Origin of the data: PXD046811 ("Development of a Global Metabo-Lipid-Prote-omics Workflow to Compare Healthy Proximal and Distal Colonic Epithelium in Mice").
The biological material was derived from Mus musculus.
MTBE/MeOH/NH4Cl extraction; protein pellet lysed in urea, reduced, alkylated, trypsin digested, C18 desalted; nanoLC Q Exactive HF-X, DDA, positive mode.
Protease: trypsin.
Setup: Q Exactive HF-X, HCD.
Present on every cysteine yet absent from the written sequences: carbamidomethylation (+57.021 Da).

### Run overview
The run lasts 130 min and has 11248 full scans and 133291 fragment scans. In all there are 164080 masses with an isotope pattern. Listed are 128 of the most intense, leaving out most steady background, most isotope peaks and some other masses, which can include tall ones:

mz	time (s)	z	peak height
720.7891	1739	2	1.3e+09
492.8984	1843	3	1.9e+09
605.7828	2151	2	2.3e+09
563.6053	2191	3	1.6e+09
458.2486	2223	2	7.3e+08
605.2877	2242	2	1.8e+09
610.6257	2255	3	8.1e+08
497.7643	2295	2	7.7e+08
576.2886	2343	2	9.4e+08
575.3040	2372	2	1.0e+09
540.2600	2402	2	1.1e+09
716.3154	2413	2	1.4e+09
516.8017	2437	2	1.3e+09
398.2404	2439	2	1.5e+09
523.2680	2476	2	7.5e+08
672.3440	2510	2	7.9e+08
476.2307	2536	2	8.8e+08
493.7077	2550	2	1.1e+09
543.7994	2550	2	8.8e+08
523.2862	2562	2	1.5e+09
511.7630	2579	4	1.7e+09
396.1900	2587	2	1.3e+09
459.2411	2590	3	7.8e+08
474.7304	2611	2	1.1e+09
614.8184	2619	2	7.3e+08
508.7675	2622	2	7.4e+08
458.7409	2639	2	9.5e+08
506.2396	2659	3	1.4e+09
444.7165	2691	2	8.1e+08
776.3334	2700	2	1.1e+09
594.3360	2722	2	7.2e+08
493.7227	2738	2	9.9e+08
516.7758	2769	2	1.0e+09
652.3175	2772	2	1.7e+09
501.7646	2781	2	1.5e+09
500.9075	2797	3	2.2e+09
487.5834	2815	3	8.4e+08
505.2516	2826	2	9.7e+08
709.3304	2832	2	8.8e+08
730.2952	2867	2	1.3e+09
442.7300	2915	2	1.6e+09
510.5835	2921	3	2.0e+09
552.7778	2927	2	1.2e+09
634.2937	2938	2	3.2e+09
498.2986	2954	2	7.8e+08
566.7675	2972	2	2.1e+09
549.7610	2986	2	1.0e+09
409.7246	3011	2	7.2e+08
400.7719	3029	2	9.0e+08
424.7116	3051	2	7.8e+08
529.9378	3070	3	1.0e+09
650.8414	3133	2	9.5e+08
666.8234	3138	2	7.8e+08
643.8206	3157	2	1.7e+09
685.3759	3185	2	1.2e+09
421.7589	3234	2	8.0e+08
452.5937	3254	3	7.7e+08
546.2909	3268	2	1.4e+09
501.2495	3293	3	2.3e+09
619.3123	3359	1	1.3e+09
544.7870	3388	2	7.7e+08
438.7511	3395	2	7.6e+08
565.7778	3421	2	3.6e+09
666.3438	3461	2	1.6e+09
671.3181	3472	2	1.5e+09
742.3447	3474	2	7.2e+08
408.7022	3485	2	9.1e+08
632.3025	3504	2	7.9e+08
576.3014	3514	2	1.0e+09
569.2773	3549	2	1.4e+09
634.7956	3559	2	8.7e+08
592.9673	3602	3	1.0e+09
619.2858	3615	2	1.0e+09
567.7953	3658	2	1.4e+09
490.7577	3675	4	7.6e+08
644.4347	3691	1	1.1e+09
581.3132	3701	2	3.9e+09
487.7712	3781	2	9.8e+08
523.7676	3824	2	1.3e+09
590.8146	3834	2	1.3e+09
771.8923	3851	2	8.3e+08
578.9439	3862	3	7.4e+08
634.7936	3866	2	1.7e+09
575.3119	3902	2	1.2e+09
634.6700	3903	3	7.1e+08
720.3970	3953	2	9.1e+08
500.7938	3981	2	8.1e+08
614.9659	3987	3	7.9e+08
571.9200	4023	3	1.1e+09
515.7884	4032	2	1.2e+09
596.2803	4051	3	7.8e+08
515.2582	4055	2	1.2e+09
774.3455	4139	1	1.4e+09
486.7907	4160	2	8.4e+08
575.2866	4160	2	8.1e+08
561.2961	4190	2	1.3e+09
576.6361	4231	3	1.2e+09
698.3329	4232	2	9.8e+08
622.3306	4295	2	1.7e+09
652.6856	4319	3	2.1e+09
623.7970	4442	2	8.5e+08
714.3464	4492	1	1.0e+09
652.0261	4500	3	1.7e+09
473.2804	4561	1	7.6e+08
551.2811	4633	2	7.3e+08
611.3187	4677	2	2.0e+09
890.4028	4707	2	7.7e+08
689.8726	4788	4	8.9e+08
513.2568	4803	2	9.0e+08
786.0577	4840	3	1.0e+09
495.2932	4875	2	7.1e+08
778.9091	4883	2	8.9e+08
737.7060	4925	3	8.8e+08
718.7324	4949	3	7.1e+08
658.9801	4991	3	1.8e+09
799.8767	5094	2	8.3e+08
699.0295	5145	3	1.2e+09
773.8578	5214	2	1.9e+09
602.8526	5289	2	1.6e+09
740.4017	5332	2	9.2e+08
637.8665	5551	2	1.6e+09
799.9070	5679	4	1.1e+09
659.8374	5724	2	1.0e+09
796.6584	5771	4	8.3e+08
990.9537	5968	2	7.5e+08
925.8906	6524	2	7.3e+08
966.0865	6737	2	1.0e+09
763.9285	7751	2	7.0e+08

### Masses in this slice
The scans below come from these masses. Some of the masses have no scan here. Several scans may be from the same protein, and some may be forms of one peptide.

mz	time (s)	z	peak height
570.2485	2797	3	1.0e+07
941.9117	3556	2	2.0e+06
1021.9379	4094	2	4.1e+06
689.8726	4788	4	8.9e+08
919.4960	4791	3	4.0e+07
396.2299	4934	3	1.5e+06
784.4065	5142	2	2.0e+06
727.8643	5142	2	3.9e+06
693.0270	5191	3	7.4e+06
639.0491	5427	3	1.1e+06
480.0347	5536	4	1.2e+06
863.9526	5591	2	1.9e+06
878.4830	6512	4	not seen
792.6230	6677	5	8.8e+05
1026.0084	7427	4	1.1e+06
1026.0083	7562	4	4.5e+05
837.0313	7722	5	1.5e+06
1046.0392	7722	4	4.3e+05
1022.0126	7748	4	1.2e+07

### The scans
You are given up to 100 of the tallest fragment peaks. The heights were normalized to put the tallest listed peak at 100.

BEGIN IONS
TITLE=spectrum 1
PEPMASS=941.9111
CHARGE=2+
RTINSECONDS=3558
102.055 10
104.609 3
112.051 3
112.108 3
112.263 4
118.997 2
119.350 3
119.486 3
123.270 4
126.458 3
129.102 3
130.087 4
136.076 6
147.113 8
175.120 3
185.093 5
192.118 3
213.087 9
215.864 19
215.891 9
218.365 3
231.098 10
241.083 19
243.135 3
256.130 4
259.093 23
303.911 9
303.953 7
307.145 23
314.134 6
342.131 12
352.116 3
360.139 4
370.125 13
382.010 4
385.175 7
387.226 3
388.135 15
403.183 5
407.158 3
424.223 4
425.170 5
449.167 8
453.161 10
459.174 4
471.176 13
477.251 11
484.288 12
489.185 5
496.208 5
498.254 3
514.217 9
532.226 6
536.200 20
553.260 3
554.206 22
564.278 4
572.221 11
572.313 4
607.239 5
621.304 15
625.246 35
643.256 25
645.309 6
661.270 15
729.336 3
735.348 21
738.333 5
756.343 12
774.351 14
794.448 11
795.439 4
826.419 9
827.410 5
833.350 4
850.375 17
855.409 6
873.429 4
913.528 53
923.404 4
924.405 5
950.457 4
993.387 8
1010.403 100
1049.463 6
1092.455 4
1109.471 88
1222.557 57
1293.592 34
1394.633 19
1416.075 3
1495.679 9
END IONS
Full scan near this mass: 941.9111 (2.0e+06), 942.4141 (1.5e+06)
Interpreted peaks:
| m/z | ion |
|---|---|
| 102.055 | a1 |
| 129.102 | y1-H2O |
| 130.087 | y1-NH3 |
| 147.113 | y1 |
| 231.098 | a2 |
| 241.083 | b2-H2O |
| 259.093 | b2 |
| 307.145 | y2 |
| 360.139 | a3 |
| 370.125 | b3-H2O |
| 387.226 | int. TTAL |
| 388.135 | b3 |
| 403.183 | int. ETTA |
| 471.176 | b4-H2O |
| 477.251 | y4 |
| 489.185 | b4 |
| 564.278 | y5 |
| 572.221 | b5-H2O |
| 621.304 | y6 |
| 643.256 | b6-H2O |
| 661.270 | b6 |
| 735.348 | y7 |
| 756.343 | b7-H2O |
| 774.351 | b7 |
| 833.350 | y8-NH3 |
| 850.375 | y8 |
| 855.409 | b8-H2O |
| 873.429 | b8 |
| 993.387 | y9-NH3 |
| 1010.403 | y9 |
| 1092.455 | y10-NH3 |
| 1109.471 | y10 |
| 1222.557 | y11 |
| 1293.592 | y12 |
| 1394.633 | y13 |
| 1495.679 | y14 |
Peptide: EEETTALVCDNGSGLCK, probability 99%

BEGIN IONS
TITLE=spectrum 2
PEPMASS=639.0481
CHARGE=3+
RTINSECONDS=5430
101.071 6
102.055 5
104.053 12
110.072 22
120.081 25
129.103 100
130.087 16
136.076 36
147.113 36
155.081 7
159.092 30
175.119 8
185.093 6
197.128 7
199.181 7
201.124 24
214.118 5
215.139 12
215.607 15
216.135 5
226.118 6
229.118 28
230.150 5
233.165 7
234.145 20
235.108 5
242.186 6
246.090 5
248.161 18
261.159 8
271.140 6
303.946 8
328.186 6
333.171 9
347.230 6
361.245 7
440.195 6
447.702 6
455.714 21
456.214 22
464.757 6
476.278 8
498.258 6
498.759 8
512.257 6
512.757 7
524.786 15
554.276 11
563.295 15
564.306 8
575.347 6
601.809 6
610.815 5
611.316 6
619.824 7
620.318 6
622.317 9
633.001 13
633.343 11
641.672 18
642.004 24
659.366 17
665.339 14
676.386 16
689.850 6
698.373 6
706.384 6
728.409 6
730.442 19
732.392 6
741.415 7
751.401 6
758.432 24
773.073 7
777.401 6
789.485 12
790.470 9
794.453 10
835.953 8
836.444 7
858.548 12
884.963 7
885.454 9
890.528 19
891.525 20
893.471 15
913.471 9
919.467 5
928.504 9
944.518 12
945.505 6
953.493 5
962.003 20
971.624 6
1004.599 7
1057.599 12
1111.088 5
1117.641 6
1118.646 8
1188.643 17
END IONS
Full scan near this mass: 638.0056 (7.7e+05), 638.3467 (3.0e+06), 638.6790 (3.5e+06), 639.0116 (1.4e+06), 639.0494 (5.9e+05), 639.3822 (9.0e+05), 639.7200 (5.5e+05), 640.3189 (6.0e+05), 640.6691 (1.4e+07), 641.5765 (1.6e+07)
Interpreted peaks:
| m/z | ion |
|---|---|
| 101.071 | imm(Q) |
| 120.081 | imm(F) |
| 129.103 | y1-H2O |
| 130.087 | y1-NH3 |
| 147.113 | y1 |
| 159.092 | imm(W) |
| 216.135 | y2-H2O |
| 234.145 | y2 |
| 271.140 | int. NGV |
| 347.230 | y3 |
| 659.366 | b6 |
| 728.409 | b13^2 |
| 730.442 | y7 |
| 741.415 | b7-NH3 |
| 758.432 | b7 |
| 858.548 | y8 |
| 944.518 | b8 |
| 971.624 | y9 |
| 1057.599 | b9 |
Peptide: GRLGFQVWLKNGVILSK, probability 99%

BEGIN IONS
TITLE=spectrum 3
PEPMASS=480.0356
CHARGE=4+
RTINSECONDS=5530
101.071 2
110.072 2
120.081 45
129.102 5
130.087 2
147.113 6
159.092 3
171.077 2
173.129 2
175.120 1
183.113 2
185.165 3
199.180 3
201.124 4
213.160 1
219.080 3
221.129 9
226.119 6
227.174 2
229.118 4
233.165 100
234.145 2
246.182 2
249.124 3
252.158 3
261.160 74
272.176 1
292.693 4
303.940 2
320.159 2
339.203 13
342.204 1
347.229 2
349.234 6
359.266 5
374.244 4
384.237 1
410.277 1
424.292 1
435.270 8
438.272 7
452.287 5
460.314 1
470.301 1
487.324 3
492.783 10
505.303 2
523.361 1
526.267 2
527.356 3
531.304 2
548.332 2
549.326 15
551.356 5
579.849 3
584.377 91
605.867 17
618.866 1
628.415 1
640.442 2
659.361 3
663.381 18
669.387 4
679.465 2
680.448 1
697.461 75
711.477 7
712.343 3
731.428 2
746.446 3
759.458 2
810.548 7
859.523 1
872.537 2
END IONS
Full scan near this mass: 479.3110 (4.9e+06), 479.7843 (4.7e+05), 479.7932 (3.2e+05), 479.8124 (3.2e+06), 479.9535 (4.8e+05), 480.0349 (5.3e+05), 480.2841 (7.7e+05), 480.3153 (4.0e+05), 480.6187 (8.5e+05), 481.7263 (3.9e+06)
Interpreted peaks:
| m/z | ion |
|---|---|
| 101.071 | imm(Q) |
| 120.081 | imm(F) |
| 129.102 | y1-H2O |
| 130.087 | y1-NH3 |
| 147.113 | y1 |
| 159.092 | imm(W) |
| 234.145 | y2 |
| 347.229 | y3 |
| 384.237 | b4 |
| 460.314 | y4 |
| 531.304 | b5 |
| 579.849 | y10^2 |
| 659.361 | b6 |
| 731.428 | y7 |
| 859.523 | y8 |
Peptide: GRLGFQVWLKN(deam)GVILSK as its M+1 isotope, probability 80%

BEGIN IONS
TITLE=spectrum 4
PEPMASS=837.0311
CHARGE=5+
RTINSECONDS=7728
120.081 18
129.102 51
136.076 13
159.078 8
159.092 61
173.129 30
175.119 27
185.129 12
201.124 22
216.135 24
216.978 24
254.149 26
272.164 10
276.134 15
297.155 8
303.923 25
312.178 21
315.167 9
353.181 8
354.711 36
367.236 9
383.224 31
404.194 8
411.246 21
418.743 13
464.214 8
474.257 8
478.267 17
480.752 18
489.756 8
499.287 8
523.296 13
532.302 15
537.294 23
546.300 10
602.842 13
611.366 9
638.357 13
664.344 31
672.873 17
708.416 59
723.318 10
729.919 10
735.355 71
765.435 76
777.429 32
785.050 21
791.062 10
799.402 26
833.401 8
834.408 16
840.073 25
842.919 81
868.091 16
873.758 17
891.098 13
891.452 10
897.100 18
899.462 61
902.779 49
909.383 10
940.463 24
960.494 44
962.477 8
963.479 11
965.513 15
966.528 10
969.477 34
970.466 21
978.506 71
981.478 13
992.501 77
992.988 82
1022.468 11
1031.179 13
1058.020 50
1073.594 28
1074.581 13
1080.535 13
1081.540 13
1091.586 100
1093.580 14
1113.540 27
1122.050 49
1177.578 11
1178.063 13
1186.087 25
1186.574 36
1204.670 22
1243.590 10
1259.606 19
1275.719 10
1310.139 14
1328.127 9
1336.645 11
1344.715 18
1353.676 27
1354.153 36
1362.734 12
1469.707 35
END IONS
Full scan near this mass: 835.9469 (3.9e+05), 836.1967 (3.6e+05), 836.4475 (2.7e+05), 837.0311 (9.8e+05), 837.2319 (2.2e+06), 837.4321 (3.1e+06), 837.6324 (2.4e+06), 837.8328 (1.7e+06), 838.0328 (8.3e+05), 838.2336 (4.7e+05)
Interpreted peaks:
| m/z | ion |
|---|---|
| 120.081 | imm(F) |
| 136.076 | imm(Y) |
| 159.078 | int. AS |
| 159.092 | imm(W) |
| 173.129 | int. SI-CO |
| 175.119 | y1 |
| 185.129 | int. LA |
| 201.124 | int. SI |
| 216.135 | int. SK |
| 276.134 | int. FQ |
| 312.178 | y2 |
| 315.167 | int. IGGS |
| 354.711 | y6^2 |
| 383.224 | y7^2 |
| 404.194 | int. FQQ |
| 411.246 | y3 |
| 418.743 | y8^2 |
| 464.214 | int. STFQ |
| 474.257 | y9-H2O^2 |
| 478.267 | b4 |
| 480.752 | b9-H2O^2 |
| 489.756 | b9^2 |
| 537.294 | b10-H2O^2 |
| 546.300 | b10^2 |
| 602.842 | b11^2 |
| 611.366 | y5 |
| 638.357 | b12^2 |
| 664.344 | b5 |
| 672.873 | b13-H2O^2 |
| 708.416 | y6 |
| 735.355 | y13^2 |
| 765.435 | y7 |
| 777.429 | b6 |
| 791.062 | y20^3 |
| 799.402 | y14^2 |
| 834.408 | y15-NH3^2 |
| 840.073 | y21^3 |
| 842.919 | y15^2 |
| 873.758 | y22^3 |
| 899.462 | y16^2 |
| 902.779 | y23^3 |
| 940.463 | y24^3 |
| 960.494 | b9-H2O |
| 965.513 | y9 |
| 969.477 | y25^3 |
| 978.506 | b9 |
| 992.501 | y17^2 |
| 1058.020 | y18^2 |
| 1073.594 | b10-H2O |
| 1080.535 | y10 |
| 1081.540 | y10 isotope |
| 1091.586 | b10 |
| 1113.540 | y19-NH3^2 |
| 1122.050 | y19^2 |
| 1177.578 | y20-NH3^2 |
| 1186.087 | y20^2 |
| 1204.670 | b11 |
| 1243.590 | y11 |
| 1259.606 | y21^2 |
| 1275.719 | b12 |
| 1310.139 | y22^2 |
| 1344.715 | b13-H2O |
| 1362.734 | b13 |
| 1469.707 | y13 |
Peptide: KYSVWIGGSILASLSTFQQMWISKPEYDEAGPSIVHR, probability 99%

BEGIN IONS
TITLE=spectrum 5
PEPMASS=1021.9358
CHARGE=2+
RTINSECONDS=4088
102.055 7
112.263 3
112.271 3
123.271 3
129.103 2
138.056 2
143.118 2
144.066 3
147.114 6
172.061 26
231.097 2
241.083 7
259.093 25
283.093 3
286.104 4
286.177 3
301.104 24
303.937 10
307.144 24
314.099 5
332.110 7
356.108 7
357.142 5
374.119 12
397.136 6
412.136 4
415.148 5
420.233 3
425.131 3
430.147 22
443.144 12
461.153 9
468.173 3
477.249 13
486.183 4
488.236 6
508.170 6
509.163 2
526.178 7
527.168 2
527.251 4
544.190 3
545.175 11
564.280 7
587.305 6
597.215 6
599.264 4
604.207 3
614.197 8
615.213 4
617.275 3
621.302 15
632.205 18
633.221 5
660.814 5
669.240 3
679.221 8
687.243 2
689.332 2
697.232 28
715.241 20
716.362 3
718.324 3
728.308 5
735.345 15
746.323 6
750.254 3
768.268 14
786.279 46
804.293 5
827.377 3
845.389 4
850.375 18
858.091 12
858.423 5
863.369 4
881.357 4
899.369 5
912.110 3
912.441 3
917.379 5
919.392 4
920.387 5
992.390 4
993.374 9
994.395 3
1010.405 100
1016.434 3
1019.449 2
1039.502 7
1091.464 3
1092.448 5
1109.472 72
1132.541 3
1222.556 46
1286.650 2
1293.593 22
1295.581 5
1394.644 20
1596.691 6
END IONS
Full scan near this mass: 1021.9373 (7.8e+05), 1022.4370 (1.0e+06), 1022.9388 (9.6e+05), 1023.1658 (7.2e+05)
Compared with scan 1, the neutral mass is about 160.05 Da heavier. Recurring here: that scan's y6, y7, y8, y9, y10, y11, y12 and y13.
Interpreted peaks:
| m/z | ion |
|---|---|
| 102.055 | imm(E) |
| 129.103 | y1-H2O |
| 147.114 | y1 |
| 231.097 | int. ET |
| 241.083 | int. EE-H2O |
| 259.093 | int. EE |
| 286.177 | int. TAL |
| 307.144 | y2 |
| 477.249 | y4 |
| 564.280 | y5 |
| 621.302 | y6 |
| 718.324 | y7-NH3 |
| 735.345 | y7 |
| 750.254 | b6 |
| 850.375 | y8 |
| 992.390 | y9-H2O |
| 993.374 | y9-NH3 |
| 1010.405 | y9 |
| 1091.464 | y10-H2O |
| 1092.448 | y10-NH3 |
| 1109.472 | y10 |
| 1222.556 | y11 |
| 1293.593 | y12 |
| 1394.644 | y13 |
Peptide: CEEETTALVCDNGSGLCK, probability 90%

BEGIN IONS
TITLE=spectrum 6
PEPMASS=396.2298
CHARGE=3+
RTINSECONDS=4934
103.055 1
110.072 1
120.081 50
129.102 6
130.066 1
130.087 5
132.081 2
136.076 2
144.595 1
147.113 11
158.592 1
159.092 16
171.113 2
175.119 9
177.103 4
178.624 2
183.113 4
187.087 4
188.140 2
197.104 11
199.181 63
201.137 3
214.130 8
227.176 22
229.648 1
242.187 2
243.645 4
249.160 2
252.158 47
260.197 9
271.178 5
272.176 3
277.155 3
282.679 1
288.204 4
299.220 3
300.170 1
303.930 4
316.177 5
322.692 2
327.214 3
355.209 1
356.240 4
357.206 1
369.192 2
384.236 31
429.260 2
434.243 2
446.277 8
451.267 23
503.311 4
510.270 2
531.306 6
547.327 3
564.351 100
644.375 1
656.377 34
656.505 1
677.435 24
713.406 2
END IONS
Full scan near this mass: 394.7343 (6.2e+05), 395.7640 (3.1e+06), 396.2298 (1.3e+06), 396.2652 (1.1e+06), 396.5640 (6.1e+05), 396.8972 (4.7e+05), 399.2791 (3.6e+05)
Interpreted peaks:
| m/z | ion |
|---|---|
| 120.081 | imm(F) |
| 129.102 | y1-H2O |
| 130.087 | y1-NH3 |
| 147.113 | y1 |
| 159.092 | imm(W) |
| 197.104 | b2-NH3 |
| 214.130 | b2 |
| 242.187 | y2-H2O |
| 260.197 | y2 |
| 299.220 | a3 |
| 327.214 | b3 |
| 356.240 | a4 |
| 384.236 | b4 |
| 446.277 | y3 |
| 503.311 | a5 |
| 510.270 | int. Q(-nh3)VWL |
| 531.306 | b5 |
| 656.377 | y5 |
Peptide: GRLGFQ(-nh3)VWLK, probability 75%

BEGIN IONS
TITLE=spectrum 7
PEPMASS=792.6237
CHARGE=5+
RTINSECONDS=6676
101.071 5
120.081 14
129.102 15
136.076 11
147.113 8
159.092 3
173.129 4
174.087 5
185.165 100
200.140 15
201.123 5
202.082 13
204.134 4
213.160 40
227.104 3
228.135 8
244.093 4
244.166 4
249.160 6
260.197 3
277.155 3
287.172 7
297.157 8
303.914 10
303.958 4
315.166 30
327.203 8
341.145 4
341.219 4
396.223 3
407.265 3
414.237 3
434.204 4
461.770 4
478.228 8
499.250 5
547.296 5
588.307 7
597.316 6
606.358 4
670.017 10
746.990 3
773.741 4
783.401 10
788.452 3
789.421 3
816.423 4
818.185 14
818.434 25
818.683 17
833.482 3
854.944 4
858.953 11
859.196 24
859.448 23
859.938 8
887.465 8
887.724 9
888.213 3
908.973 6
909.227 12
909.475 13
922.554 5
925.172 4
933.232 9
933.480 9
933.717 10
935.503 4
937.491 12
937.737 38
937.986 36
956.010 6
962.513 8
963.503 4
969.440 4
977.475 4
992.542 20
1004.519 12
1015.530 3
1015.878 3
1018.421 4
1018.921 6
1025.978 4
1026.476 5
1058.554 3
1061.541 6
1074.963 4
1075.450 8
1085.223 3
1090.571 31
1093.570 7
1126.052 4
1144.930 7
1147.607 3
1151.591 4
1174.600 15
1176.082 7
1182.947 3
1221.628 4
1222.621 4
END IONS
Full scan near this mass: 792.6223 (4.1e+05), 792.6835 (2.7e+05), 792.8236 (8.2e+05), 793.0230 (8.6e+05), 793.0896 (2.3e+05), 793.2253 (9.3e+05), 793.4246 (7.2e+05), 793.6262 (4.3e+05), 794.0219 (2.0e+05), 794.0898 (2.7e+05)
Interpreted peaks:
| m/z | ion |
|---|---|
| 101.071 | imm(Q) |
| 120.081 | imm(F) |
| 129.102 | y1-H2O |
| 136.076 | imm(Y) |
| 147.113 | y1 |
| 185.165 | a2 |
| 204.134 | y3^2 |
| 213.160 | b2 |
| 260.197 | y2 |
| 297.157 | int. NSL-H2O |
| 315.166 | int. NSL |
| 327.203 | b3 |
| 341.145 | int. PEN |
| 396.223 | b4-H2O |
| 407.265 | y3 |
| 414.237 | b4 |
| 478.228 | int. NSLY |
| 499.250 | int. PEGSK |
| 547.296 | y9^2 |
| 606.358 | y5 |
| 670.017 | y17^3 |
| 783.401 | y20^3 |
| 789.421 | y13-H2O^2 |
| 816.423 | y21^3 |
| 833.482 | y7 |
| 854.944 | y14-H2O^2 |
| 956.010 | y16^2 |
| 962.513 | y8 |
| 1004.519 | y17^2 |
| 1061.541 | y18^2 |
| 1090.571 | y29^3 |
| 1093.570 | y9 |
| 1126.052 | y19^2 |
| 1144.930 | y30^3 |
| 1174.600 | y20^2 |
| 1221.628 | y10 |
| 1222.621 | y10 isotope |
Peptide: LVNSLYPEGSKPVKVPENPPSMVFKQMEQVAQFLK, probability 99%

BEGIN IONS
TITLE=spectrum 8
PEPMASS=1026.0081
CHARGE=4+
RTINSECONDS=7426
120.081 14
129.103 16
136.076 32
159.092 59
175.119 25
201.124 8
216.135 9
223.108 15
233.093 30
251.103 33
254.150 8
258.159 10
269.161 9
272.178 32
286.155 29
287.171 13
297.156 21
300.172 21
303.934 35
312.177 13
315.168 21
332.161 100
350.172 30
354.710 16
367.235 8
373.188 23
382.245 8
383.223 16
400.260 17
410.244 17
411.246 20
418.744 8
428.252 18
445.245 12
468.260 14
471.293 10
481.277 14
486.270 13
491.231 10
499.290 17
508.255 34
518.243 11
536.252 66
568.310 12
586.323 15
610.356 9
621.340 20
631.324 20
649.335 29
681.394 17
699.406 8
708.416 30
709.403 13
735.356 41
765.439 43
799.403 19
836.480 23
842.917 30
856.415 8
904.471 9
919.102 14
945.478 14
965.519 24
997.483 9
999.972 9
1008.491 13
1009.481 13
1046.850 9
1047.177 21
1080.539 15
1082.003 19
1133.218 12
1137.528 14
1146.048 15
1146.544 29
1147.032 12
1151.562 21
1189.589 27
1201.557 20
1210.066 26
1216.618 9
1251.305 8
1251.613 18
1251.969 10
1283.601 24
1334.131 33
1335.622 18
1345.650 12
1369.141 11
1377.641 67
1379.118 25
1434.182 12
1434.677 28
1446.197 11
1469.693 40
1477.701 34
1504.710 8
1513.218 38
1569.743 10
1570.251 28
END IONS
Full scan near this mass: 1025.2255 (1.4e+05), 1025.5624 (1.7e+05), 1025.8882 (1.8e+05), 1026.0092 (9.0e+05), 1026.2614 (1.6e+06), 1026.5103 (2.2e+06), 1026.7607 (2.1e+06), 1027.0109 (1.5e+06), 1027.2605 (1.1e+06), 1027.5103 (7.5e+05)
Relative to scan 4, the neutral mass is about 80.12 Da lighter. Recurring here: that scan's y7^2, y8^2, y9, y10, y13, y13^2, y14^2 and y15^2. Shifted by that mass, divided by the ion's charge: scan 4's y19^2 to 1082.003 (y18^2 here), y20^2 to 1146.048 (y19^2 here).
Interpreted peaks:
| m/z | ion |
|---|---|
| 120.081 | imm(F) |
| 136.076 | imm(Y) |
| 159.092 | imm(W) |
| 175.119 | y1 |
| 201.124 | int. SI |
| 216.135 | int. SK |
| 223.108 | a2 |
| 233.093 | b2-H2O |
| 251.103 | b2 |
| 258.159 | int. VW-CO |
| 272.178 | int. WI-CO |
| 286.155 | int. VW |
| 300.172 | int. WI |
| 312.177 | y2 |
| 315.168 | int. IGGS |
| 332.161 | b3-H2O |
| 350.172 | b3 |
| 354.710 | y6^2 |
| 373.188 | int. SVW |
| 383.223 | y7^2 |
| 411.246 | y3 |
| 418.744 | y8^2 |
| 486.270 | int. SVWI |
| 508.255 | a4 |
| 518.243 | b4-H2O |
| 536.252 | b4 |
| 621.340 | a5 |
| 631.324 | b5-H2O |
| 649.335 | b5 |
| 708.416 | y6 |
| 735.356 | y13^2 |
| 765.439 | y7 |
| 799.403 | y14^2 |
| 836.480 | y8 |
| 842.917 | y15^2 |
| 945.478 | b9-H2O |
| 965.519 | y9 |
| 999.972 | y17-NH3^2 |
| 1008.491 | y17^2 |
| 1046.850 | y27^3 |
| 1047.177 | y27^3 isotope |
| 1080.539 | y10 |
| 1082.003 | y18^2 |
| 1137.528 | y19-NH3^2 |
| 1146.048 | y19^2 |
| 1146.544 | y19^2 isotope |
| 1151.562 | y31^3 |
| 1201.557 | y20-NH3^2 |
| 1210.066 | y20^2 |
| 1216.618 | b12-H2O |
| 1251.305 | y33^3 |
| 1251.613 | y21-CH4SO^2 |
| 1283.601 | y21^2 |
| 1334.131 | y22^2 |
| 1345.650 | y23-CH4SO^2 |
| 1369.141 | y23-NH3^2 |
| 1377.641 | y23^2 |
| 1434.182 | y24^2 |
| 1434.677 | y24^2 isotope |
| 1469.693 | y13 |
| 1477.701 | y25^2 |
| 1504.710 | y26-NH3^2 |
| 1513.218 | y26^2 |
| 1569.743 | y27^2 |
| 1570.251 | y27^2 isotope |
Peptide: YSVWIGGSILASLSTFQQM(ox)W(diox)ISKPEYDEAGPSIVHR, probability 85%

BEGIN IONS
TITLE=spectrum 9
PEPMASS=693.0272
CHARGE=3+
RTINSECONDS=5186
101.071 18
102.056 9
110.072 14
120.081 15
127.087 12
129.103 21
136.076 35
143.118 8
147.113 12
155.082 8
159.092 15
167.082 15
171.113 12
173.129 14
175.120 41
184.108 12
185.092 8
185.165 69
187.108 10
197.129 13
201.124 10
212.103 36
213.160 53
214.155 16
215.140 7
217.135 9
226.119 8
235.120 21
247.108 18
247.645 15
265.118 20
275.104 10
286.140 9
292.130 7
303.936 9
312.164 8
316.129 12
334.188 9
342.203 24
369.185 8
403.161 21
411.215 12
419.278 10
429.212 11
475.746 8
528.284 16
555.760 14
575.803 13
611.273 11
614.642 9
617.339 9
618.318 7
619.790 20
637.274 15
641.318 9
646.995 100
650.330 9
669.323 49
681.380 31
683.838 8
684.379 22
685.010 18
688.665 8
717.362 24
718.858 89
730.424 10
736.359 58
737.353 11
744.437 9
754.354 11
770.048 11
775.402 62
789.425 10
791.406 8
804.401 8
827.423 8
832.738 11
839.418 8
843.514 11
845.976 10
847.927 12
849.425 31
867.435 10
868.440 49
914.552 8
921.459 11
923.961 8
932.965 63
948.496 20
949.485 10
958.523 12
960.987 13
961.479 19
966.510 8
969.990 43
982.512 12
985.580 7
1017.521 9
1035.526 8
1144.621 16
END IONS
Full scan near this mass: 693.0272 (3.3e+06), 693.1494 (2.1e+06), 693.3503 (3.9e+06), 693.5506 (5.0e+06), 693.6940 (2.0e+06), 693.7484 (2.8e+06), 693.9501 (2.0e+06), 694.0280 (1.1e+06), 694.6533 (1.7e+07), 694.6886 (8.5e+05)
Interpreted peaks:
| m/z | ion |
|---|---|
| 101.071 | imm(Q) |
| 102.056 | imm(E) |
| 159.092 | imm(W) |
| 175.120 | y1 |
| 185.165 | a2 |
| 213.160 | b2 |
| 342.203 | b3 |
| 369.185 | y3 |
| 429.212 | int. EWI |
| 475.746 | y9^2 |
| 528.284 | b4 |
| 555.760 | y10^2 |
| 611.273 | y11-NH3^2 |
| 619.790 | y11^2 |
| 669.323 | y12^2 |
| 681.380 | y6 |
| 718.858 | y13^2 |
| 775.402 | y14^2 |
| 868.440 | y15^2 |
| 923.961 | y16-H2O^2 |
| 932.965 | y16^2 |
Peptide: LVEWIVVQCGPDVGRPD(-h2o)R, probability 85%

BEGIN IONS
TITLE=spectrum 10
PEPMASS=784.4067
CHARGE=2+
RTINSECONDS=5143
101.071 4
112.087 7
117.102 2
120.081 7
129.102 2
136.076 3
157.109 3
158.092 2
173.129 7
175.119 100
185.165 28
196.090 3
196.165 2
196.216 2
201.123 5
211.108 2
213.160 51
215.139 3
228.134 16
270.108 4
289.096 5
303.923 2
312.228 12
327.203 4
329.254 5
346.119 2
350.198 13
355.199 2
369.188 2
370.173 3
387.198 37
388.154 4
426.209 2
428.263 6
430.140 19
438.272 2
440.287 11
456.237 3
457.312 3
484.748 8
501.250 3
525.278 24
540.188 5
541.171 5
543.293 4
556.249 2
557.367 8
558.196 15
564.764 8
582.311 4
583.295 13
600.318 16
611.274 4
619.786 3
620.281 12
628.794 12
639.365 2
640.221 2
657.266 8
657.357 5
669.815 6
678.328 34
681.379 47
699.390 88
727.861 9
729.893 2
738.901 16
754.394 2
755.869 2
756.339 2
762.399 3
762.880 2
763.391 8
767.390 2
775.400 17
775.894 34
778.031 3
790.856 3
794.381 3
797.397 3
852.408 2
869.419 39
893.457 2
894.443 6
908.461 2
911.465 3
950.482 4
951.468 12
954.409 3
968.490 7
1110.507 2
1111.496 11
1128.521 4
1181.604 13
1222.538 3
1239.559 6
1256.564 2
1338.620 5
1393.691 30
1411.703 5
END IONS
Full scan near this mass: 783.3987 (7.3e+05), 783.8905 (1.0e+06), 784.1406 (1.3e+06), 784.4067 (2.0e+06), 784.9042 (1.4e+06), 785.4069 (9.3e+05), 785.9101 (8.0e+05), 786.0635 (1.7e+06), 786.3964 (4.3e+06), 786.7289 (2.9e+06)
Compared with scan 9, this peptide measures about 509.26 Da lighter. The peaks in common include that scan's b2 and y1. Moved by the same mass, divided by the ion's charge: scan 9's y16^2 to 678.328 (y12^2 here).
Interpreted peaks:
| m/z | ion |
|---|---|
| 101.071 | imm(Q) |
| 112.087 | imm(R-NH3) |
| 157.109 | y1-H2O |
| 158.092 | y1-NH3 |
| 175.119 | y1 |
| 185.165 | a2 |
| 213.160 | b2 |
| 228.134 | int. VQ |
| 270.108 | int. GPD |
| 289.096 | int. QC |
| 312.228 | b3 |
| 327.203 | int. VVQ |
| 346.119 | int. QCG |
| 369.188 | y3-H2O |
| 370.173 | y3-NH3 |
| 387.198 | y3 |
| 426.209 | int. GRPD |
| 430.140 | int. CGPD |
| 440.287 | b4 |
| 456.237 | y8^2 |
| 484.748 | y9^2 |
| 525.278 | int. PDVGR |
| 556.249 | y10-NH3^2 |
| 564.764 | y10^2 |
| 582.311 | b5-H2O |
| 583.295 | b5-NH3 |
| 600.318 | b5 |
| 619.786 | y11-H2O^2 |
| 620.281 | y11-NH3^2 |
| 628.794 | y11^2 |
| 669.815 | y12-NH3^2 |
| 678.328 | y12^2 |
| 681.379 | y6-H2O |
| 699.390 | y6 |
| 727.861 | y13^2 |
| 754.394 | b7 |
| 775.400 | p-H2O^2 |
| 775.894 | p-NH3^2 |
| 797.397 | y7-NH3 |
| 869.419 | b8 |
| 893.457 | y8-H2O |
| 894.443 | y8-NH3 |
| 911.465 | y8 |
| 950.482 | b9-H2O |
| 951.468 | b9-NH3 |
| 968.490 | b9 |
| 1110.507 | y10-H2O |
| 1111.496 | y10-NH3 |
| 1128.521 | y10 |
| 1181.604 | b11 |
| 1239.559 | y11-NH3 |
| 1338.620 | y12-NH3 |
| 1393.691 | b13 |
Peptide: IVVQCGPDVGRPDR, probability 99%

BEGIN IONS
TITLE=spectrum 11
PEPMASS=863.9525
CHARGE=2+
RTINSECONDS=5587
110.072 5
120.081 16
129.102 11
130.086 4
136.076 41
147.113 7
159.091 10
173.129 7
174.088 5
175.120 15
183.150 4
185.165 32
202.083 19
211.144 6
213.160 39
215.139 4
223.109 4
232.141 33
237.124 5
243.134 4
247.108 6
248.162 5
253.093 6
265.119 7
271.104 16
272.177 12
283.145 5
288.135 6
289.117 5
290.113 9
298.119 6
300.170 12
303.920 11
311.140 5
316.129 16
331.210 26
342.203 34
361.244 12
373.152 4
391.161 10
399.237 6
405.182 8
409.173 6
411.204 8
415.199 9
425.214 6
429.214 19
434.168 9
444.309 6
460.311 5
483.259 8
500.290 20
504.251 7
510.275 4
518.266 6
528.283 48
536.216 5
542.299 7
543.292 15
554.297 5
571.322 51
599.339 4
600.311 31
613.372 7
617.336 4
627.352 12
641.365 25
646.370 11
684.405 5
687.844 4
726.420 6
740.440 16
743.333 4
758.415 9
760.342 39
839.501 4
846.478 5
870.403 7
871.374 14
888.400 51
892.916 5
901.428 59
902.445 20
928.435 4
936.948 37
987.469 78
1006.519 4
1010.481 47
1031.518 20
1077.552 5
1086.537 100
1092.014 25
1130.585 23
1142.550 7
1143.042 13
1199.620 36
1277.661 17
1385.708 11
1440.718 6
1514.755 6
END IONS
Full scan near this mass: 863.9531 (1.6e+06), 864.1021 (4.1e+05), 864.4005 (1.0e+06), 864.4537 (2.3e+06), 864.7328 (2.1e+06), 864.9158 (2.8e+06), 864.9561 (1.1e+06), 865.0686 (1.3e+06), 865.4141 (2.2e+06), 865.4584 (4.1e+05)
Relative to scan 9, the neutral mass is about 350.17 Da lighter. Recurring here: that scan's b2, b3, b4 and y1. Moved by the same mass: scan 9's y6 to 331.210 (y3 here).
Interpreted peaks:
| m/z | ion |
|---|---|
| 159.091 | imm(W) |
| 175.120 | y1 |
| 185.165 | a2 |
| 213.160 | b2 |
| 232.141 | y2 |
| 272.177 | int. WI-CO |
| 288.135 | int. EW-CO |
| 298.119 | int. EW-H2O |
| 300.170 | int. WI |
| 316.129 | int. EW |
| 331.210 | y3 |
| 342.203 | b3 |
| 399.237 | int. WIV |
| 415.199 | int. VEW |
| 429.214 | y4-NH3 |
| 500.290 | a4 |
| 510.275 | b4-H2O |
| 528.283 | b4 |
| 543.292 | y5 |
| 600.311 | y6 |
| 613.372 | a5 |
| 641.365 | b5 |
| 740.440 | b6 |
| 760.342 | y7 |
| 839.501 | b7 |
| 871.374 | y8-NH3 |
| 888.400 | y8 |
| 987.469 | y9 |
| 1086.537 | y10 |
| 1199.620 | y11 |
| 1385.708 | y12 |
| 1514.755 | y13 |
Peptide: LVEWIVVQCGPDVGR, probability 99%

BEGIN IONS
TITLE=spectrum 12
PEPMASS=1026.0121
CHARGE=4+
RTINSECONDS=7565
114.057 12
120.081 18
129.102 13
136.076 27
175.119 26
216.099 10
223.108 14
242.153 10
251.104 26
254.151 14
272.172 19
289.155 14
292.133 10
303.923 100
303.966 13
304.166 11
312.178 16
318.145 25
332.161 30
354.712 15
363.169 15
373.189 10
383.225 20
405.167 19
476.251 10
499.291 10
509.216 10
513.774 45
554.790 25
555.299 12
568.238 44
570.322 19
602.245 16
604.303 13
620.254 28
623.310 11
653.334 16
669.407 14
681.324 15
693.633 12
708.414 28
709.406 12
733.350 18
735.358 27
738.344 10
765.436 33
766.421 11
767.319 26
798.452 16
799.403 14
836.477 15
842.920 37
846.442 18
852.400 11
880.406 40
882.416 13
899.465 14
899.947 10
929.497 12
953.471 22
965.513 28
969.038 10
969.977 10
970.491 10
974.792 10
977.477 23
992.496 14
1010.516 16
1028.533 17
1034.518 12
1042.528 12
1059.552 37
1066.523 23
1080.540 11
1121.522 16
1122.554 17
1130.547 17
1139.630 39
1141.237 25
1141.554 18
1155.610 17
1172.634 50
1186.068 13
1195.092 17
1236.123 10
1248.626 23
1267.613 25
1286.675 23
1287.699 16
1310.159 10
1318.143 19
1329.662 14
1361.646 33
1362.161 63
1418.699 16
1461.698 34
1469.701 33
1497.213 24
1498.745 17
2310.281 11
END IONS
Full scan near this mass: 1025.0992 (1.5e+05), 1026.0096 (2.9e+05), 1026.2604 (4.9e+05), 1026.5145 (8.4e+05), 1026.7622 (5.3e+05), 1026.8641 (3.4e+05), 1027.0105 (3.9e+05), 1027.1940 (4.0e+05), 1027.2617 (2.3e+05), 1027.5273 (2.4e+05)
Same precursor as scan 8, but 2 min later. A modification may sit on another residue here, which would move the fragments between the two sites. Recurring here: that scan's y7^2, y8, y9, y10, y13, y13^2, y14^2 and y15^2.
Interpreted peaks:
| m/z | ion |
|---|---|
| 120.081 | imm(F) |
| 136.076 | imm(Y) |
| 175.119 | y1 |
| 223.108 | a2 |
| 251.104 | b2 |
| 254.151 | y4-NH3^2 |
| 312.178 | y2 |
| 332.161 | b3-H2O |
| 354.712 | y6^2 |
| 383.225 | y7^2 |
| 568.238 | b4 |
| 653.334 | a5 |
| 681.324 | b5 |
| 708.414 | y6 |
| 735.358 | y13^2 |
| 738.344 | b6 |
| 765.436 | y7 |
| 799.403 | y14^2 |
| 836.477 | y8 |
| 842.920 | y15^2 |
| 882.416 | b8 |
| 899.465 | y16^2 |
| 965.513 | y9 |
| 974.792 | y25^3 |
| 977.477 | b9-H2O |
| 992.496 | y17^2 |
| 1080.540 | y10 |
| 1121.522 | y19-NH3^2 |
| 1248.626 | b12-H2O |
| 1267.613 | y21^2 |
| 1318.143 | y22^2 |
| 1361.646 | y23^2 |
| 1461.698 | y25^2 |
| 1469.701 | y13 |
| 1497.213 | y26^2 |
Peptide: YSVW(diox)IGGSILASLSTFQQM(ox)WISKPEYDEAGPSIVHR, probability 90%

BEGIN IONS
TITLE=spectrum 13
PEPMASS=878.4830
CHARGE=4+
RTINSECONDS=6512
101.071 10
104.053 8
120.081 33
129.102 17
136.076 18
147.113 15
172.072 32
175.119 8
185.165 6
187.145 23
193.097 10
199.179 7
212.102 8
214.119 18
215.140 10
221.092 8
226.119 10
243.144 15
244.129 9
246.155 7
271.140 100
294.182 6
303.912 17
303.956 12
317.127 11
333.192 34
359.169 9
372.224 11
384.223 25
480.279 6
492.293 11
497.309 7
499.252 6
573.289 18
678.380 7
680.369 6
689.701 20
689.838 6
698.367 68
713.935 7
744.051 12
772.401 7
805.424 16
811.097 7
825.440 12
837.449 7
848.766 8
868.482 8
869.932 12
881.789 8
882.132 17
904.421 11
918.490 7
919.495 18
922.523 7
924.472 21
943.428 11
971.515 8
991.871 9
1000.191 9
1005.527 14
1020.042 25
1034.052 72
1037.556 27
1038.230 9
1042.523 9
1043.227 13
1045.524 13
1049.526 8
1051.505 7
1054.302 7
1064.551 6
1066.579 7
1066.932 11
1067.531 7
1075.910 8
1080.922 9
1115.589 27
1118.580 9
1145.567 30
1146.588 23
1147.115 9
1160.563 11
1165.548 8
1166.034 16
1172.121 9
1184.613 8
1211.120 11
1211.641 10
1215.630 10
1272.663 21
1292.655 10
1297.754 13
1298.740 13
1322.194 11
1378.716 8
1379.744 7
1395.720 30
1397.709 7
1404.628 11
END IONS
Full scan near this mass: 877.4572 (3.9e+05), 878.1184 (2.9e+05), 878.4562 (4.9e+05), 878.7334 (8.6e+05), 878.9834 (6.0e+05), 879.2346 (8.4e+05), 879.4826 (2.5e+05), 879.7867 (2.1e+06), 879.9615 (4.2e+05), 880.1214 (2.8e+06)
Interpreted peaks:
| m/z | ion |
|---|---|
| 104.053 | imm(M) |
| 120.081 | imm(F) |
| 129.102 | y1-H2O |
| 136.076 | imm(Y) |
| 147.113 | y1 |
| 172.072 | b2 |
| 212.102 | int. NP |
| 214.119 | int. VN |
| 243.144 | a3 |
| 271.140 | b3 |
| 294.182 | y2 |
| 372.224 | int. LSK(carb) |
| 384.223 | b4 |
| 480.279 | b5-NH3 |
| 497.309 | b5 |
| 499.252 | int. PEGSK |
| 573.289 | y10^2 |
| 689.701 | y19^3 |
| 744.051 | y20^3 |
| 805.424 | y7 |
| 848.766 | y23^3 |
| 881.789 | y24^3 |
| 919.495 | y25^3 |
| 1005.527 | y27^3 |
| 1034.052 | y19^2 |
| 1043.227 | y28^3 |
| 1080.922 | y29^3 |
| 1115.589 | y20^2 |
| 1145.567 | y10 |
| 1172.121 | y21^2 |
| 1215.630 | y22^2 |
| 1272.663 | y23^2 |
| 1322.194 | y24^2 |
| 1378.716 | y25^2 |
Peptide: NGVILSK(carb)LVNSLYPEGSKPVKVPENPPSMVFK, probability 40%

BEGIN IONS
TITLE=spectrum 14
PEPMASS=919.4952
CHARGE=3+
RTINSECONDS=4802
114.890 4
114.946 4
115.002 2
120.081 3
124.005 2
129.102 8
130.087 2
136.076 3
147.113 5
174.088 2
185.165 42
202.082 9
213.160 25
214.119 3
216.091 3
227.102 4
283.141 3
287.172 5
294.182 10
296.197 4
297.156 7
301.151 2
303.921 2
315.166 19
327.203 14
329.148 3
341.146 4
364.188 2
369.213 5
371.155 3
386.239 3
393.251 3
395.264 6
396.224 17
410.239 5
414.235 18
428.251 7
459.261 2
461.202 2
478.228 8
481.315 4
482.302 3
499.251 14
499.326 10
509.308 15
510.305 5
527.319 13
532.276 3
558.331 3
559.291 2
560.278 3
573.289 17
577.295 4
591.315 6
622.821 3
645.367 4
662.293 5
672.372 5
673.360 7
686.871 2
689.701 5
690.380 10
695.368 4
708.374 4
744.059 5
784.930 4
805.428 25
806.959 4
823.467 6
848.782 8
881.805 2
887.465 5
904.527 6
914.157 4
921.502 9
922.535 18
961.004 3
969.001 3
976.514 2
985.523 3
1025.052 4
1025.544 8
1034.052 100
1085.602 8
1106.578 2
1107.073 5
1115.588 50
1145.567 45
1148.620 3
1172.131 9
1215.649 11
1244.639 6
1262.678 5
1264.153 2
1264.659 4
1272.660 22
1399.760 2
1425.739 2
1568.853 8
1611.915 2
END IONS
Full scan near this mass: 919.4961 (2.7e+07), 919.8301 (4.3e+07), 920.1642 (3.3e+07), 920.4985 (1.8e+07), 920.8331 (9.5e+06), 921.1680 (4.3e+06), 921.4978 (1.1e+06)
Relative to scan 7, the neutral mass is about 1202.62 Da lighter. The peaks in common include scan 7's b2, b3, b4 and y1. Shifted by that mass, divided by the ion's charge: that scan's y20^2 to 573.289 (y10^2 here).
Interpreted peaks:
| m/z | ion |
|---|---|
| 120.081 | imm(F) |
| 129.102 | y1-H2O |
| 130.087 | y1-NH3 |
| 136.076 | imm(Y) |
| 147.113 | y1 |
| 174.088 | int. NS-CO |
| 185.165 | a2 |
| 202.082 | int. NS |
| 213.160 | b2 |
| 214.119 | int. VN |
| 227.102 | int. PE |
| 283.141 | int. VNS-H2O |
| 294.182 | y2 |
| 297.156 | y5-H2O^2 |
| 301.151 | int. VNS |
| 315.166 | int. NSL |
| 327.203 | b3 |
| 341.146 | int. PEN |
| 364.188 | int. SLY |
| 371.155 | int. PEGS |
| 386.239 | a4 |
| 393.251 | y3 |
| 396.224 | b4-H2O |
| 414.235 | b4 |
| 478.228 | int. NSLY |
| 499.251 | int. PEGSK |
| 499.326 | a5 |
| 509.308 | b5-H2O |
| 527.319 | b5 |
| 573.289 | y10^2 |
| 622.821 | y11^2 |
| 672.372 | b6-H2O |
| 673.360 | b6-NH3 |
| 686.871 | y12^2 |
| 690.380 | b6 |
| 708.374 | y6 |
| 784.930 | y14^2 |
| 805.428 | y7 |
| 848.782 | y23^3 |
| 881.805 | y24^3 |
| 985.523 | y18^2 |
| 1025.052 | b19^2 |
| 1025.544 | y19-NH3^2 |
| 1034.052 | y19^2 |
| 1106.578 | y20-H2O^2 |
| 1107.073 | y20-NH3^2 |
| 1115.588 | y20^2 |
| 1145.567 | y10 |
| 1172.131 | y21^2 |
| 1215.649 | y22^2 |
| 1244.639 | y11 |
| 1264.153 | y23-NH3^2 |
| 1264.659 | y23-NH3^2 isotope |
| 1272.660 | y23^2 |
| 1568.853 | y14 |
| 1611.915 | b15 |
Peptide: LVNSLYPEGSKPVKVPENPPSMVFK, probability 99%

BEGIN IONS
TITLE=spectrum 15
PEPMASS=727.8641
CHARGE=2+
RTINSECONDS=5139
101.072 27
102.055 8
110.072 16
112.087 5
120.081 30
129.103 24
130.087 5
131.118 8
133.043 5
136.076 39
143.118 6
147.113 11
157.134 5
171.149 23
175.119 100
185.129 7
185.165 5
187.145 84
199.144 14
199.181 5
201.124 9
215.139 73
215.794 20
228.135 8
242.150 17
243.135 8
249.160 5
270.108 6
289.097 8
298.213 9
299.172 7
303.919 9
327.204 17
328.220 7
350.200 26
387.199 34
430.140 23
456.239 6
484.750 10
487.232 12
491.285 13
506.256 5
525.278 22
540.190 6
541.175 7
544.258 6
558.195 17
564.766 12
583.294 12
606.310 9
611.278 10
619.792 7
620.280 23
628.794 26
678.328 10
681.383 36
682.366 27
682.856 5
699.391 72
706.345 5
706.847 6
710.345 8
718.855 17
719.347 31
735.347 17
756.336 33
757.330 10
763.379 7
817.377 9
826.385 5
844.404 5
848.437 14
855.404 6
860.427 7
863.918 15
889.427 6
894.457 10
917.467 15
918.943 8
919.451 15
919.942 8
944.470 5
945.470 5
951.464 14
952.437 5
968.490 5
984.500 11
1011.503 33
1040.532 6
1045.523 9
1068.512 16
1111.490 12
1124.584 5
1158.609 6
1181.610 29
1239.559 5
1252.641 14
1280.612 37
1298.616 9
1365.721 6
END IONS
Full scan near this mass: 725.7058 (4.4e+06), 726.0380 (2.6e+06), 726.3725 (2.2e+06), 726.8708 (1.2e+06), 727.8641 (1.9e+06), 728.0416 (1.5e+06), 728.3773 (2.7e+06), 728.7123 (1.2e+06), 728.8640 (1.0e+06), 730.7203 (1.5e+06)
Against scan 10, the neutral mass is about 113.09 Da lighter. Shared peaks include that scan's y1, y3, y6, y8^2, y9^2, y10^2, y11^2 and y12^2. Moved by the same mass: scan 10's b3 to 199.144 (b2 here), b4 to 327.204 (b3 here), b5 to 487.232 (b4 here), b8 to 756.336 (b7 here), b9 to 855.404 (b8 here).
Interpreted peaks:
| m/z | ion |
|---|---|
| 101.072 | imm(Q) |
| 112.087 | imm(R-NH3) |
| 133.043 | imm(C(cam)) |
| 171.149 | a2 |
| 175.119 | y1 |
| 199.144 | b2 |
| 228.135 | int. VQ |
| 270.108 | int. GPD |
| 289.097 | int. QC |
| 327.204 | b3 |
| 350.200 | y6^2 |
| 387.199 | y3 |
| 430.140 | int. CGPD |
| 456.239 | y8^2 |
| 484.750 | y9^2 |
| 487.232 | b4 |
| 525.278 | int. PDVGR |
| 544.258 | b5 |
| 564.766 | y10^2 |
| 583.294 | b11^2 |
| 619.792 | y11-H2O^2 |
| 620.280 | y11-NH3^2 |
| 628.794 | y11^2 |
| 678.328 | y12^2 |
| 681.383 | y6-H2O |
| 682.366 | y6-NH3 |
| 699.391 | y6 |
| 718.855 | p-H2O^2 |
| 719.347 | p-NH3^2 |
| 756.336 | b7 |
| 855.404 | b8 |
| 951.464 | y9-NH3 |
| 968.490 | y9 |
| 1111.490 | y10-NH3 |
| 1239.559 | y11-NH3 |
| 1280.612 | b12 |
Peptide: VVQCGPDVGRPDR, probability 99%

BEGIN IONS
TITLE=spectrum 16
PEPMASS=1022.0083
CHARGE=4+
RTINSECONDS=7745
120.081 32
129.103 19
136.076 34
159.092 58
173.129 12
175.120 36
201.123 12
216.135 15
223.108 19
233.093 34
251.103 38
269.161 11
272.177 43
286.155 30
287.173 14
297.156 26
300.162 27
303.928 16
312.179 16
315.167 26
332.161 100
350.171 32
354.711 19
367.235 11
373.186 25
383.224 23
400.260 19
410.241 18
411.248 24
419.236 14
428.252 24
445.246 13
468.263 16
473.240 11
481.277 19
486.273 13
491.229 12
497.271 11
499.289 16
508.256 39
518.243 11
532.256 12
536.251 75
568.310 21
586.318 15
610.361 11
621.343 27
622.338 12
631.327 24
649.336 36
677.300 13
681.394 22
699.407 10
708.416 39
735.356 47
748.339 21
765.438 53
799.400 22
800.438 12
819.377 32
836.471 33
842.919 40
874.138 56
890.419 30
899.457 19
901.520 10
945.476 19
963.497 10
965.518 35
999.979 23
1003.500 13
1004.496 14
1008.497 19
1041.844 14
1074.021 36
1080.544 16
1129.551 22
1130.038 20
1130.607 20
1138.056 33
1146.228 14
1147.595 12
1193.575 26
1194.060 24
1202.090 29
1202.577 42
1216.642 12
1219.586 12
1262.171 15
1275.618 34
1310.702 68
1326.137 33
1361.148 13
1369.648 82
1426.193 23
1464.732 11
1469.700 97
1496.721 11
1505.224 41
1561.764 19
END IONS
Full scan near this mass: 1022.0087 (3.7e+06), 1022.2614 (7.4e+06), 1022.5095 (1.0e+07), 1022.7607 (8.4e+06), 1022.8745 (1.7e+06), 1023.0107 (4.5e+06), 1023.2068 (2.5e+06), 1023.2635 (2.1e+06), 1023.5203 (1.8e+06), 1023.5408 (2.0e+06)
Compared with scan 8, this peptide measures about 16.00 Da lighter. Shared peaks include scan 8's y8, y9, y10, y13, y13^2, y14^2, y15^2 and y17^2. Shifted by that mass, divided by the ion's charge: that scan's y18^2 to 1074.021, y19^2 to 1138.056, y20^2 to 1202.090, y21^2 to 1275.618, y22^2 to 1326.137.
Interpreted peaks:
| m/z | ion |
|---|---|
| 120.081 | imm(F) |
| 136.076 | imm(Y) |
| 159.092 | imm(W) |
| 173.129 | int. SI-CO |
| 175.120 | y1 |
| 201.123 | int. SI |
| 216.135 | int. SK |
| 223.108 | a2 |
| 233.093 | b2-H2O |
| 251.103 | b2 |
| 286.155 | int. VW |
| 312.179 | y2 |
| 315.167 | int. IGGS |
| 332.161 | b3-H2O |
| 350.171 | b3 |
| 354.711 | y6^2 |
| 373.186 | int. SVW |
| 383.224 | y7^2 |
| 411.248 | y3 |
| 486.273 | int. SVWI |
| 508.256 | a4 |
| 518.243 | b4-H2O |
| 532.256 | y10-NH3^2 |
| 536.251 | b4 |
| 621.343 | a5 |
| 631.327 | b5-H2O |
| 649.336 | b5 |
| 708.416 | y6 |
| 735.356 | y13^2 |
| 765.438 | y7 |
| 799.400 | y14^2 |
| 836.471 | y8 |
| 842.919 | y15^2 |
| 899.457 | y16^2 |
| 945.476 | b9-H2O |
| 963.497 | b9 |
| 965.518 | y9 |
| 999.979 | y17-NH3^2 |
| 1008.497 | y17^2 |
| 1074.021 | y18^2 |
| 1080.544 | y10 |
| 1138.056 | y19^2 |
| 1146.228 | y31^3 |
| 1193.575 | y20-NH3^2 |
| 1202.090 | y20^2 |
| 1216.642 | b12-H2O |
| 1275.618 | y21^2 |
| 1326.137 | y22^2 |
| 1361.148 | y23-NH3^2 |
| 1369.648 | y23^2 |
| 1426.193 | y24^2 |
| 1469.700 | y13 |
| 1496.721 | y26-NH3^2 |
| 1505.224 | y26^2 |
| 1561.764 | y27^2 |
Peptide: YSVWIGGSILASLSTFQQMW(diox)ISKPEYDEAGPSIVHR, probability 90%

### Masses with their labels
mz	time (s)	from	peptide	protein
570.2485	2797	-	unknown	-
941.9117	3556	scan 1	EEETTALVCDNGSGLCK	Actg2
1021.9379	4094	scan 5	CEEETTALVCDNGSGLCK	Actg2
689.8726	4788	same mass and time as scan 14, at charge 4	LVNSLYPEGSKPVKVPENPPSMVFK	Tagln
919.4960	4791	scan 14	LVNSLYPEGSKPVKVPENPPSMVFK	Tagln
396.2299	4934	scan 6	GRLGFQ(-nh3)VWLK (uncertain)	Tagln, if the peptide is right
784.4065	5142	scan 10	IVVQCGPDVGRPDR	Tagln
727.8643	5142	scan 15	VVQCGPDVGRPDR	Tagln
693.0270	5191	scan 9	LVEWIVVQCGPDVGRPD(-h2o)R	Tagln
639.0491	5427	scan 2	GRLGFQVWLKNGVILSK	Tagln
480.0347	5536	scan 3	GRLGFQVWLKN(deam)GVILSK as its M+1 isotope (uncertain)	Tagln, if the peptide is right
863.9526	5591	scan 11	LVEWIVVQCGPDVGR	Tagln
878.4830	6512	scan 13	NGVILSK(carb)LVNSLYPEGSKPVKVPENPPSMVFK (only a guess)	Tagln, if the peptide is right
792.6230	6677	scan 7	LVNSLYPEGSKPVKVPENPPSMVFKQMEQVAQFLK	Tagln
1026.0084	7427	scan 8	YSVWIGGSILASLSTFQQM(ox)W(diox)ISKPEYDEAGPSIVHR	Actg2
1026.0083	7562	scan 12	YSVW(diox)IGGSILASLSTFQQM(ox)WISKPEYDEAGPSIVHR	Actg2
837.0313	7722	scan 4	KYSVWIGGSILASLSTFQQMWISKPEYDEAGPSIVHR	Actg2
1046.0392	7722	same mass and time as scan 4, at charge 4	KYSVWIGGSILASLSTFQQMWISKPEYDEAGPSIVHR	Actg2
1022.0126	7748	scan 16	YSVWIGGSILASLSTFQQMW(diox)ISKPEYDEAGPSIVHR	Actg2

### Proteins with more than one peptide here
- Scans 1, 4, 5, 8, 12 and 16: 4 peptides of Actin, gamma-enteric smooth muscle (Actg2, P63268). These scans cover residues 2-19 and 337-373 of its 376 residues.
- Scans 2, 7, 9, 10, 11, 14 and 15: 7 peptides of Transgelin (Tagln, P37804). These scans cover residues 30-99 of its 201 residues. Scans 3, 6 and 13 may belong here too.